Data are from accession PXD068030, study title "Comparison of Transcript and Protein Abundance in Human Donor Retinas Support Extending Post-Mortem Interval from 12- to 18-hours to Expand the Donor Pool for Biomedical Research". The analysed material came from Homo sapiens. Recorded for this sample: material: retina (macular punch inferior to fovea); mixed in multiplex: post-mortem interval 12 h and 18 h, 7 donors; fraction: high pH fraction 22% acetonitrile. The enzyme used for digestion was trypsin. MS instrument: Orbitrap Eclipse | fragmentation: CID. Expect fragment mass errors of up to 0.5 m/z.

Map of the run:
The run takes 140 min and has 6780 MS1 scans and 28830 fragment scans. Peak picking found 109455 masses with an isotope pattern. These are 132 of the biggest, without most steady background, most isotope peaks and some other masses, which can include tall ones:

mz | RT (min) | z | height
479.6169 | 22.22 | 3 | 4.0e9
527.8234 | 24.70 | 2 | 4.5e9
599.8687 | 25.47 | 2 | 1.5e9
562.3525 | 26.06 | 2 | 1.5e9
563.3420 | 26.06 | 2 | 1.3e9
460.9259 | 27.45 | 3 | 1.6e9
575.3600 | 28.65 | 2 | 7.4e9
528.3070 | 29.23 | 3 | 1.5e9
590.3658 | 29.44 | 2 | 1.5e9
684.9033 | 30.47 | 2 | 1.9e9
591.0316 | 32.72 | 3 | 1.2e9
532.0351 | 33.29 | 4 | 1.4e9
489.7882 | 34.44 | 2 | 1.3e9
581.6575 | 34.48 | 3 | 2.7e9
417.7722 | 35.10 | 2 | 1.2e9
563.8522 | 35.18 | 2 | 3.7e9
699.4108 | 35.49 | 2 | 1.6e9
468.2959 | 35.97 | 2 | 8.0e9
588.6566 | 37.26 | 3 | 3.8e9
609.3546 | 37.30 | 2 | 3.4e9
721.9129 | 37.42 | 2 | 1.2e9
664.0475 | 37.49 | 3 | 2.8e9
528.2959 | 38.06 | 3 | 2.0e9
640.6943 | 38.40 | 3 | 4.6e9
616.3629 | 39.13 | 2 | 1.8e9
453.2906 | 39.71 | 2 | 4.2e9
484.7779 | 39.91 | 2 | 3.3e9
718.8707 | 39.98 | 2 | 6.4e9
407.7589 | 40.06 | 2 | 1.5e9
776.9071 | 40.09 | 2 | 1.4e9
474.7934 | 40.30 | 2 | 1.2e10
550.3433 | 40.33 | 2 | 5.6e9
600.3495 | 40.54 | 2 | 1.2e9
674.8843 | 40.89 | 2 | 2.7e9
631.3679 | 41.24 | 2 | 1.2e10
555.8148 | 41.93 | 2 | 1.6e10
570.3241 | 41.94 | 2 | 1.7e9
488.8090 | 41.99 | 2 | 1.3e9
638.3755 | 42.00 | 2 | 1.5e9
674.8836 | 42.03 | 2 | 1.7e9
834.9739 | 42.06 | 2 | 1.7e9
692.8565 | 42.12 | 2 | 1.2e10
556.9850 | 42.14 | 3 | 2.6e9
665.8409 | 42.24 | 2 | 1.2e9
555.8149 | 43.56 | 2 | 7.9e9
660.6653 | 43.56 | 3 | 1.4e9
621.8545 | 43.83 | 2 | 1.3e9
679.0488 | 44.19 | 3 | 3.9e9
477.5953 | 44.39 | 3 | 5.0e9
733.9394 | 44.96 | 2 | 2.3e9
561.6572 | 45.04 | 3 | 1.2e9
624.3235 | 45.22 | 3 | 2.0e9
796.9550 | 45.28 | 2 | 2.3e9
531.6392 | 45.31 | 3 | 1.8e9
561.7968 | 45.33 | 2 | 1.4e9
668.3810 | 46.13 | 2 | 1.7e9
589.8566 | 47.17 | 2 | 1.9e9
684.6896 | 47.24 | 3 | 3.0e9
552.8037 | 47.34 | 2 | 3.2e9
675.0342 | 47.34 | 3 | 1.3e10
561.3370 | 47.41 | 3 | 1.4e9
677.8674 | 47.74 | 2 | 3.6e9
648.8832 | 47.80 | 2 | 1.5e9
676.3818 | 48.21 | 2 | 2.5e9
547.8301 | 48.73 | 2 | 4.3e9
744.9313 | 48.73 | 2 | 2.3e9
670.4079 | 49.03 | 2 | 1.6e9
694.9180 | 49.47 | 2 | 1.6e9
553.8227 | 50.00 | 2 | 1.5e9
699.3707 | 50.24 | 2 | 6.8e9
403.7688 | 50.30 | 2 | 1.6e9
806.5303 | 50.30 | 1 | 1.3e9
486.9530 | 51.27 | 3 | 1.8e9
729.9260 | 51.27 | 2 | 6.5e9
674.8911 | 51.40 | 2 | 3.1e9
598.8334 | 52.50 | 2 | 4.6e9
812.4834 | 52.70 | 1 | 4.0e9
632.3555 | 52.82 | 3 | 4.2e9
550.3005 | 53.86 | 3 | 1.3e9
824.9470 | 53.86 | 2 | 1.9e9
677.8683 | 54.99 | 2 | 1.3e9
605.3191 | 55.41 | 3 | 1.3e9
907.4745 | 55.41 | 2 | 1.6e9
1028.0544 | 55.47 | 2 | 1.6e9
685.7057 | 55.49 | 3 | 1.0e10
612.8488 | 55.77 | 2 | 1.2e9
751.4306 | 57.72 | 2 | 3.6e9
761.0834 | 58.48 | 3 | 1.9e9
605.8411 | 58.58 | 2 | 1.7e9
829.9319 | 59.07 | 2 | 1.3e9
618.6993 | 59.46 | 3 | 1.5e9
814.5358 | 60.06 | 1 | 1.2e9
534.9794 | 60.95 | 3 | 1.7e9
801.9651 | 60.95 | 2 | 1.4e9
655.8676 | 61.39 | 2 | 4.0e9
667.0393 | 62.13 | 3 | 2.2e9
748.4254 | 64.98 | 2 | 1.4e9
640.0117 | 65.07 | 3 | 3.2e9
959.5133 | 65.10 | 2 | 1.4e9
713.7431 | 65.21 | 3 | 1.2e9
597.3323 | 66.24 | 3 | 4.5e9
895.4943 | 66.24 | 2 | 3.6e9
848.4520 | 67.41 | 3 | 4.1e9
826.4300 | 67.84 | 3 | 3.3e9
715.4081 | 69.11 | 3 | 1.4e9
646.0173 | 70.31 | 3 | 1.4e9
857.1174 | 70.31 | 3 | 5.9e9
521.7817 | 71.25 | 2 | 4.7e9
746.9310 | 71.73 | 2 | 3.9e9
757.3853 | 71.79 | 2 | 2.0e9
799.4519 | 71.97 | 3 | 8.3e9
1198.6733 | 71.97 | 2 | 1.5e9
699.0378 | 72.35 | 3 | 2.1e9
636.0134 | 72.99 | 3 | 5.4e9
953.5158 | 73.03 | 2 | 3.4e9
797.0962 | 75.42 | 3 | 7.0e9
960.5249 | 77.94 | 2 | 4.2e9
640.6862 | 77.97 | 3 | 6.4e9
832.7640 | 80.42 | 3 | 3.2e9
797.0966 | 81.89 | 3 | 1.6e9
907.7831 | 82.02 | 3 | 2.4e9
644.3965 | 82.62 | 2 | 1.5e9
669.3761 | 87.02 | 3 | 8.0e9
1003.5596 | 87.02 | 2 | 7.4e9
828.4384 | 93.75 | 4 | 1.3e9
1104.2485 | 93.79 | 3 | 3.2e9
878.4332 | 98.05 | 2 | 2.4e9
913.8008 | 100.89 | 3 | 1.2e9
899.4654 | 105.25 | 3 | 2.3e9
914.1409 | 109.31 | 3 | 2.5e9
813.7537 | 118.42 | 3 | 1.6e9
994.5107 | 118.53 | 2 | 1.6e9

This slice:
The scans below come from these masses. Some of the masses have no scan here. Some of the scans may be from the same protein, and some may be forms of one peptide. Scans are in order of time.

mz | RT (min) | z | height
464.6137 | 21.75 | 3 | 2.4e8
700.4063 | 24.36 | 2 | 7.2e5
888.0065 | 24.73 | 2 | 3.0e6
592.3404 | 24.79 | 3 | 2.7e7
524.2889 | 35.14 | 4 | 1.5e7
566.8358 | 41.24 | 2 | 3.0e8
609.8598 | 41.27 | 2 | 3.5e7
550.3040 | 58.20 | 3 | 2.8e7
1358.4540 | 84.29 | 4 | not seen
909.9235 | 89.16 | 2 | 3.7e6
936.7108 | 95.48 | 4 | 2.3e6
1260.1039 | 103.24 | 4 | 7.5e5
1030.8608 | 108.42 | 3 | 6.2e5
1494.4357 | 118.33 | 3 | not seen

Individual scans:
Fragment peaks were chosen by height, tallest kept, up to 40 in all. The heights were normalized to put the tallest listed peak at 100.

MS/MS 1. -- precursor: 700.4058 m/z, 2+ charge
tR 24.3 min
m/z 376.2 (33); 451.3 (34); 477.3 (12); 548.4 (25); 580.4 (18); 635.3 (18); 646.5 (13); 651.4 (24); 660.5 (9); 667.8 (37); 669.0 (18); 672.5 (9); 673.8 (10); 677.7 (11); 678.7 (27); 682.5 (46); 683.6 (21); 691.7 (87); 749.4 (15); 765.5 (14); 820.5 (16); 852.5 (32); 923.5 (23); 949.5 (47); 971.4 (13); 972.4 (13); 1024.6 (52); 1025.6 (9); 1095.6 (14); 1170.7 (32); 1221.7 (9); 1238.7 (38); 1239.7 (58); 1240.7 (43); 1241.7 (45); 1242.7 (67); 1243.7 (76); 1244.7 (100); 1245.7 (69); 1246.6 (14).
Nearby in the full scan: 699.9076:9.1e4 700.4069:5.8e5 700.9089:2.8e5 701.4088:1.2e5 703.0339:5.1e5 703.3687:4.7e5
Candidate: [+304.2071]-ATASNAEK[+304.2071]
ID confidence: 99%
Source protein: Isoform 4 of Tuberin (TSC2, P49815-4) (or a close relative)
Matched peaks: y1 = 451.3, y2 = 580.4, y3 = 651.4, y4 = 765.5, y5 = 852.5, y6 = 923.5, y7 = 1024.6, b1 = 376.2, b2 = 477.3, b3 = 548.4, b4 = 635.3, b5 = 749.4, b6 = 820.5, b7 = 949.5, precursor-H2O²⁺ = 691.7, y7 iso1 = 1025.6

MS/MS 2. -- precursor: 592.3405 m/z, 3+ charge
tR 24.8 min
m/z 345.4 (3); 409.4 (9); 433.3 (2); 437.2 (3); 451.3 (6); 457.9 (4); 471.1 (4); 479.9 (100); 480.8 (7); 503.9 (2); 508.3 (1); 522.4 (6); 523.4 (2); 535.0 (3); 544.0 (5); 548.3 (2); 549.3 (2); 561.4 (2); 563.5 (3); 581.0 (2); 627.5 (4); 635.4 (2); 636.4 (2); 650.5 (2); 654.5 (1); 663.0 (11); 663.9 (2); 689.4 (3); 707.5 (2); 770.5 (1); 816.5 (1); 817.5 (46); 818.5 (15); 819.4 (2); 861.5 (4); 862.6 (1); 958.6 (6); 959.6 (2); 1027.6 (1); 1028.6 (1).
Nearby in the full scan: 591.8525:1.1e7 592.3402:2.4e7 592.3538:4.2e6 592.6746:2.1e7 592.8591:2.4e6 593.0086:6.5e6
Candidate: [+304.2071]-QQQQPPGGQAK[+304.2071]
ID confidence: 99%
Source protein: Cone-rod homeobox protein (CRX, O43186)
Matched peaks: y1 = 451.3, y2 = 522.4, y6 = 861.5, y7 = 958.6, y7²⁺ = 479.9, y8²⁺ = 544.0, b4 = 817.5, b4²⁺ = 409.4, b5²⁺ = 457.9, b8²⁺ = 563.5, b9²⁺ = 627.5, b10²⁺ = 663.0, y2 iso1 = 523.4, b4 iso1 = 818.5, y6 iso1 = 862.6, y7 iso1 = 959.6

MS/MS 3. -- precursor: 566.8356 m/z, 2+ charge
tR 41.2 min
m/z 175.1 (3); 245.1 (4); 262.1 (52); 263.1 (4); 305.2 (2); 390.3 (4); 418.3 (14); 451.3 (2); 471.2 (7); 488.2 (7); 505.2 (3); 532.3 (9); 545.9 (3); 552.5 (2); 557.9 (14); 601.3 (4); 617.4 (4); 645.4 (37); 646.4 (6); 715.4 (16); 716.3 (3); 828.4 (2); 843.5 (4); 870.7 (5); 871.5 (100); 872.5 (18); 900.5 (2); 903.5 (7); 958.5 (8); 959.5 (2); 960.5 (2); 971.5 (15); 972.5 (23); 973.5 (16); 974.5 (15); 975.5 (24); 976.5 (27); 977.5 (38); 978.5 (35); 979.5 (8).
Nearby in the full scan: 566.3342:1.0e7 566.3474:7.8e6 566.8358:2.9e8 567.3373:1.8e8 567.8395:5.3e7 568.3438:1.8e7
Candidate: [+304.2071]-INLPESR
ID confidence: 95%
Source protein: Cone-rod homeobox protein (CRX, O43186) (or a close relative)
Matched peaks: y1 = 175.1, y2 = 262.1, y4 = 488.2, y5 = 601.3, y6 = 715.4, b1 = 418.3, b2 = 532.3, b3 = 645.4, b5 = 871.5, b6 = 958.5, y2-NH3 = 245.1, y4-NH3 = 471.2, a1 = 390.3, a3 = 617.4, a5 = 843.5, precursor-H2O²⁺ = 557.9, b3 iso1 = 646.4, y6 iso1 = 716.3, b5 iso1 = 872.5, b6 iso1 = 959.5

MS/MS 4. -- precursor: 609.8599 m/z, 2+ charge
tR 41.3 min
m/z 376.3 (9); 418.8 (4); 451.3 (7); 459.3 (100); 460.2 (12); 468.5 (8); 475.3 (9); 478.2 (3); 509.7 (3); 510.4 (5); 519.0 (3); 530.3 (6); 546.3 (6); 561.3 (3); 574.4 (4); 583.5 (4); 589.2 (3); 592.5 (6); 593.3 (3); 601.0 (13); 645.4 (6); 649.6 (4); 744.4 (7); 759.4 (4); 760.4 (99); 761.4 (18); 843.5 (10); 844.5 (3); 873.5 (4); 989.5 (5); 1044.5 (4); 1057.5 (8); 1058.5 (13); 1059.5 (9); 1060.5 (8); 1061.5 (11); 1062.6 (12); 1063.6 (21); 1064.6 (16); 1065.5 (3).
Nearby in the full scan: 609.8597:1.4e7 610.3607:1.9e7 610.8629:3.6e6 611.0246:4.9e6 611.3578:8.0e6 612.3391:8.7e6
Candidate: [+304.2071]-AVAVDLGNR
ID confidence: 99%
Source protein: Polyribonucleotide nucleotidyltransferase 1, mitochondrial (PNPT1, Q8TCS8)
Matched peaks: y4 = 459.3, y5 = 574.4, y7 = 744.4, y8 = 843.5, b1 = 376.3, b2 = 475.3, b3 = 546.3, b4 = 645.4, b5 = 760.4, b6 = 873.5, b8 = 1044.5, precursor-H2O²⁺ = 601.0, y4 iso1 = 460.2, b5 iso1 = 761.4, y8 iso1 = 844.5

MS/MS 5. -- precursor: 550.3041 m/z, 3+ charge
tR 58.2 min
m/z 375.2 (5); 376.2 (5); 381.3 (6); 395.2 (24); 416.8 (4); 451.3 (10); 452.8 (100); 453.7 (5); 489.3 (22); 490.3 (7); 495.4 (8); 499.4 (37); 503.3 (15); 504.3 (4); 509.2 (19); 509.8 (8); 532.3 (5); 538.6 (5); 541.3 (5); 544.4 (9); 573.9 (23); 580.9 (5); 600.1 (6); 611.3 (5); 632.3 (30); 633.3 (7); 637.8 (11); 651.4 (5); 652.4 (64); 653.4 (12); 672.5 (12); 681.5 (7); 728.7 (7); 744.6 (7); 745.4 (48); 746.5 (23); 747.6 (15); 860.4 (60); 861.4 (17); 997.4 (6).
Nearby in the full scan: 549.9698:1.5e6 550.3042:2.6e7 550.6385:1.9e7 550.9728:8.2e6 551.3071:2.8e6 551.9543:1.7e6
Candidate: [+304.2071]-AIYHDLEQSIR
ID confidence: 99%
Source protein: Protein kinase C and casein kinase substrate in neurons protein 2 (PACSIN2, Q9UNF0)
Matched peaks: y3 = 375.2, y4 = 503.3, y5 = 632.3, y6 = 745.4, y7 = 860.4, y8 = 997.4, y8²⁺ = 499.4, y9²⁺ = 580.9, b1 = 376.2, b2 = 489.3, b3 = 652.4, b4²⁺ = 395.2, b5²⁺ = 452.8, b6²⁺ = 509.2, b7²⁺ = 573.9, b9²⁺ = 681.5, b9-H2O²⁺ = 672.5, precursor-H2O³⁺ = 544.4, b2 iso1 = 490.3, y4 iso1 = 504.3, y5 iso1 = 633.3, b3 iso1 = 653.4, y6 iso1 = 746.5, y7 iso1 = 861.4

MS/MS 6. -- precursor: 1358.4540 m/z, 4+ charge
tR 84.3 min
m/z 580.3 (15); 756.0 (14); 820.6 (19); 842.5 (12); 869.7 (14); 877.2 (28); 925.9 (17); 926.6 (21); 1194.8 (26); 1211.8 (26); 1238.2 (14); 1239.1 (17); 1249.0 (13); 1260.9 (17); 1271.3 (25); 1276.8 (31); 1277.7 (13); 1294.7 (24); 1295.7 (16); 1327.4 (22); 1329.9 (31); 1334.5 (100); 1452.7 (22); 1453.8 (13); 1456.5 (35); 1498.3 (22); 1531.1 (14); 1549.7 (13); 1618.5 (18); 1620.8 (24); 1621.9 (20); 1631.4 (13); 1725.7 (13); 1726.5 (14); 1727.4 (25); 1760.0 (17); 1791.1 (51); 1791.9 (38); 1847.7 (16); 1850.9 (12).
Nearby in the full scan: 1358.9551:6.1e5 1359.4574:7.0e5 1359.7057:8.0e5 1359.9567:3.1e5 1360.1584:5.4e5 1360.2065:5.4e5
Candidate: [+304.2071]-LS[+79.9663]AEYEK[+304.2071]VELPSEEQVSGSQGPSEEK[+304.2071]PAPLATEVFDEK[+304.2071]
ID confidence: 70%
Other contenders: [+304.2071]-LSAEY[+79.9663]EK[+304.2071]VELPSEEQVSGSQGPSEEK[+304.2071]PAPLATEVFDEK[+304.2071] - 10%
Source protein: A-kinase anchor protein 12 (AKAP12, Q02952)
Matched peaks (first sequence): y2 = 580.3, y4 = 842.5, y10 = 1452.7, y12 = 1620.8, y18²⁺ = 1276.8, y22²⁺ = 1456.5, y28²⁺ = 1791.1, y29²⁺ = 1847.7, y34³⁺ = 1549.7, b9²⁺ = 869.7, b10 = 1850.9, b16²⁺ = 1260.9, b26³⁺ = 1271.3, b9-H3PO4²⁺ = 820.6, b10-H3PO4²⁺ = 877.2, b16-H3PO4²⁺ = 1211.8, b11-H3PO4²⁺ or b10²⁺ = 925.9, b19-H3PO4²⁺ or b28³⁺ = 1327.4, y10 iso1 = 1453.8, y12 iso1 = 1621.9

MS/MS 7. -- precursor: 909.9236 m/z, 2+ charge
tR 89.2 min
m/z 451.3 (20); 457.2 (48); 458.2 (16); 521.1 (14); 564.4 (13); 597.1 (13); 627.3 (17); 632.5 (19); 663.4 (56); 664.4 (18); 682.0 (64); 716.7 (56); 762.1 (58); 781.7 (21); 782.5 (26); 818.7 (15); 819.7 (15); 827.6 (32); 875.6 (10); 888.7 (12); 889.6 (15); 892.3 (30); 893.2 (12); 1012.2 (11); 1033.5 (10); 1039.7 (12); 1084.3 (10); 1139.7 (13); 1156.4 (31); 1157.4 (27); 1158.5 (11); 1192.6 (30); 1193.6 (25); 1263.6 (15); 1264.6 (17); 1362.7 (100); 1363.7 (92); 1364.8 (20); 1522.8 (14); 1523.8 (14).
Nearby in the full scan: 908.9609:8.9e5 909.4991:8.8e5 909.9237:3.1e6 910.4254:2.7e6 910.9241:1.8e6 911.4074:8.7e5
Candidate: [+304.2071]-SLGTPEDGMAVC[+57.0215]MF
ID confidence: 90%
Source protein: Ethylmalonyl-CoA decarboxylase (ECHDC1, Q9NTX5)
Matched peaks: y3 = 457.2, y5 = 627.3, y10 = 1156.4, b4 = 663.4, b6 = 889.6, b9 = 1192.6, b10 = 1263.6, b11 = 1362.7, b12 = 1522.8, a8 = 1033.5, y3 iso1 = 458.2, b4 iso1 = 664.4, y10 iso1 = 1157.4, b9 iso1 = 1193.6, b11 iso1 = 1363.7, b12 iso1 = 1523.8

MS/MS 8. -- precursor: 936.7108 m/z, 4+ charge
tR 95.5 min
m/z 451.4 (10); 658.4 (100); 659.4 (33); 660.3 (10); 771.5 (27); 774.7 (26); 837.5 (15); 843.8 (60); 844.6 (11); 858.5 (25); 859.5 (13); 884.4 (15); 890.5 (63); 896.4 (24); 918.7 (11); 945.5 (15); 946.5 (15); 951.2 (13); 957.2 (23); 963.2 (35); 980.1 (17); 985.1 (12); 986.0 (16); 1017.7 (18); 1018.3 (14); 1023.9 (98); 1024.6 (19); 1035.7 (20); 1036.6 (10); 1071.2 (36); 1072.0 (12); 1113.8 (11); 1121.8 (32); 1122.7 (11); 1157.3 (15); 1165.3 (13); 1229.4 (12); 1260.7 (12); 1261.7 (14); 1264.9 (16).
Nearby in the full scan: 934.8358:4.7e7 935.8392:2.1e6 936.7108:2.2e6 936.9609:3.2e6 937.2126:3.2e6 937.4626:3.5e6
Candidate: [+304.2071]-SDDELLDDFFHDQSTATSQAGTLSSIPTALTR
ID confidence: 90%
Source protein: E3 ubiquitin-protein ligase HUWE1 (HUWE1, Q7Z6Z7)
Matched peaks: y6 = 658.4, y7 = 771.5, y8 = 858.5, y9 = 945.5, b14²⁺ = 985.1, b16²⁺ = 1071.2, b17²⁺ = 1121.8, b18²⁺ = 1165.3, b19²⁺ = 1229.4, b20²⁺ = 1264.9, b15²⁺ or y29-H2O³⁺ = 1035.7, y6 iso1 = 659.4, y8 iso1 = 859.5

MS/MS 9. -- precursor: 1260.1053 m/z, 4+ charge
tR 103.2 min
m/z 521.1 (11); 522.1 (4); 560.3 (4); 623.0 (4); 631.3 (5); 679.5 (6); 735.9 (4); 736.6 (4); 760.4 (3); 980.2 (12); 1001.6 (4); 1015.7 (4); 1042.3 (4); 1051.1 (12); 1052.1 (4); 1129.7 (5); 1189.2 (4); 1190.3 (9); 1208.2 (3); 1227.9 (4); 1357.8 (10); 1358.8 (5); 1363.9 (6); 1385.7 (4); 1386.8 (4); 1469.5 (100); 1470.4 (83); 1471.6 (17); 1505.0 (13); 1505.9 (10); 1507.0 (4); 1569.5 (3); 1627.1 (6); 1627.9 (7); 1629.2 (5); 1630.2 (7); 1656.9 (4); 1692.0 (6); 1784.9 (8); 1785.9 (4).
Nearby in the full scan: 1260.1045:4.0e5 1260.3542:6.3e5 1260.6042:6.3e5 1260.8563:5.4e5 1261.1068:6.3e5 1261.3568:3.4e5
Candidate: [+304.2071]-SPAAEQLQDILGEEDEAPNPTLFTEMDTLQHDGDQMEWK[+304.2071]
ID confidence: 90%
Source protein: Electrogenic sodium bicarbonate cotransporter 4 (SLC4A5, Q9BY07)
Matched peaks: y17²⁺ = 1208.2, y20²⁺ = 1363.9, y22²⁺ = 1469.5, y22³⁺ = 980.2, y23²⁺ = 1505.0, y24²⁺ = 1569.5, y25²⁺ = 1627.1, y28³⁺ = 1190.3, b3 = 560.3, b4 = 631.3, b5 = 760.4, b7 = 1001.6, b8 = 1129.7, b10 = 1357.8, b13 = 1656.9, b17²⁺ = 1051.1, b23²⁺ = 1385.7, b10 iso1 = 1358.8

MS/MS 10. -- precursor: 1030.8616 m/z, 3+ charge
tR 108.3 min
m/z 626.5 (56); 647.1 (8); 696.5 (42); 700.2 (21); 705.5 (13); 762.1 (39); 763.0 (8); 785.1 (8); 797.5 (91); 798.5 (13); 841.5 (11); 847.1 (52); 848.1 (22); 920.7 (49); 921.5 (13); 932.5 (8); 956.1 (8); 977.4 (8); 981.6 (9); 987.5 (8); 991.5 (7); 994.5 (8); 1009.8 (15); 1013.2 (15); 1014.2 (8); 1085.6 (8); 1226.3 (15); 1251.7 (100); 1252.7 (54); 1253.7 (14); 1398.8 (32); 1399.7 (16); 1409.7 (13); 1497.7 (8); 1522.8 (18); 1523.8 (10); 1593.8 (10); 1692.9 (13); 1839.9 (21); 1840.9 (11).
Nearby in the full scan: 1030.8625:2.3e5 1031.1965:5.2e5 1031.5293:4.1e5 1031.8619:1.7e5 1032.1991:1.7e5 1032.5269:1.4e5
Candidate: [+304.2071]-SVLEDMEDSVLAVM[+15.9949]PPDIAAEAQALR
ID confidence: 60%
Source protein: E3 ubiquitin-protein ligase HUWE1 (HUWE1, Q7Z6Z7), if the peptide is right
Matched peaks: y12 = 1251.7, y12²⁺ = 626.5, y13 = 1398.8, y13²⁺ = 700.2, y14 = 1497.7, y15²⁺ = 785.1, y16²⁺ = 841.5, b10 = 1409.7, b11 = 1522.8, b11²⁺ = 762.1, b12 = 1593.8, b12²⁺ = 797.5, b13 = 1692.9, b13²⁺ = 847.1, b14 = 1839.9, b14²⁺ = 920.7, a4 or b10²⁺ = 705.5, y12 iso1 = 1252.7, y13 iso1 = 1399.7, b11 iso1 = 1523.8, b14 iso1 = 1840.9

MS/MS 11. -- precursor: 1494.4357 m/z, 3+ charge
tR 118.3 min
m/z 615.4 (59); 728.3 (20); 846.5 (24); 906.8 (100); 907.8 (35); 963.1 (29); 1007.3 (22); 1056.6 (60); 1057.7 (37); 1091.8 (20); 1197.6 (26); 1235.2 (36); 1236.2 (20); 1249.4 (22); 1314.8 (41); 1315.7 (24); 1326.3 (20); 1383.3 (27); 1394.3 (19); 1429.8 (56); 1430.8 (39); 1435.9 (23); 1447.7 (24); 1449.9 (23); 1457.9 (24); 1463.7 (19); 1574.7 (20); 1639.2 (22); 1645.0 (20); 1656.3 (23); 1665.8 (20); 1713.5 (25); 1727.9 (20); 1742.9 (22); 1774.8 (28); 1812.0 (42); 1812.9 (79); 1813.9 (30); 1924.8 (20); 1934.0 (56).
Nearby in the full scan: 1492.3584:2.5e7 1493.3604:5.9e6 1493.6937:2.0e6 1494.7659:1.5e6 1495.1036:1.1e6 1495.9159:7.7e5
Candidate: [+304.2071]-GILEEPLPSTSSEEEDPLAGISLPEGVDPSFLAALPDDIR with an M+1 precursor
ID confidence: 90%
Source protein: E3 ubiquitin-protein ligase HUWE1 (HUWE1, Q7Z6Z7)
Matched peaks: y5 = 615.4, y6 = 728.3, y12 = 1314.8, y13 = 1429.8, y17 = 1812.0, y17²⁺ = 906.8, y18²⁺ = 963.1, y21²⁺ = 1091.8, b5 = 846.5, b7 = 1056.6, b13 = 1645.0, b21²⁺ = 1235.2, b23-H2O²⁺ = 1326.3, b7 iso1 = 1057.7, y12 iso1 = 1315.7, y13 iso1 = 1430.8

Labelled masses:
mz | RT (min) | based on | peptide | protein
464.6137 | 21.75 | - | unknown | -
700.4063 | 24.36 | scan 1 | [+304.2071]-ATASNAEK[+304.2071] | TSC2 (or a close relative)
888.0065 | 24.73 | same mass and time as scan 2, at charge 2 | [+304.2071]-QQQQPPGGQAK[+304.2071] | CRX
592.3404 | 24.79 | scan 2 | [+304.2071]-QQQQPPGGQAK[+304.2071] | CRX
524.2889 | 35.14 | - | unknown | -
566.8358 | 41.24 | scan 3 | [+304.2071]-INLPESR | CRX (or a close relative)
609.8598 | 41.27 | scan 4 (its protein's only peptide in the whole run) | [+304.2071]-AVAVDLGNR | PNPT1 (rests on one peptide)
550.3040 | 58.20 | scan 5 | [+304.2071]-AIYHDLEQSIR | PACSIN2
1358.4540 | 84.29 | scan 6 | [+304.2071]-LS[+79.9663]AEYEK[+304.2071]VELPSEEQVSGSQGPSEEK[+304.2071]PAPLATEVFDEK[+304.2071] (site uncertain) | AKAP12
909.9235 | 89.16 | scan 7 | [+304.2071]-SLGTPEDGMAVC[+57.0215]MF | ECHDC1
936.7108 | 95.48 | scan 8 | [+304.2071]-SDDELLDDFFHDQSTATSQAGTLSSIPTALTR | HUWE1
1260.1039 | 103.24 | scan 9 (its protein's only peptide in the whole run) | [+304.2071]-SPAAEQLQDILGEEDEAPNPTLFTEMDTLQHDGDQMEWK[+304.2071] | SLC4A5 (rests on one peptide)
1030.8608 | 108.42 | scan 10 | [+304.2071]-SVLEDMEDSVLAVM[+15.9949]PPDIAAEAQALR (uncertain) | HUWE1, if the peptide is right
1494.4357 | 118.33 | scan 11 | [+304.2071]-GILEEPLPSTSSEEEDPLAGISLPEGVDPSFLAALPDDIR with an M+1 precursor | HUWE1

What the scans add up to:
- Scans 2 and 3: 2 peptides of Cone-rod homeobox protein (CRX, O43186). These scans cover residues 76-82 and 103-113 of its 299 residues. 1 of the peptides could also come from a close relative.
- Scans 8 and 11: 2 peptides of E3 ubiquitin-protein ligase HUWE1 (HUWE1, Q7Z6Z7). These scans cover residues 2619-2650 and 2942-2981 of its 4374 residues. Scan 10 may belong here too.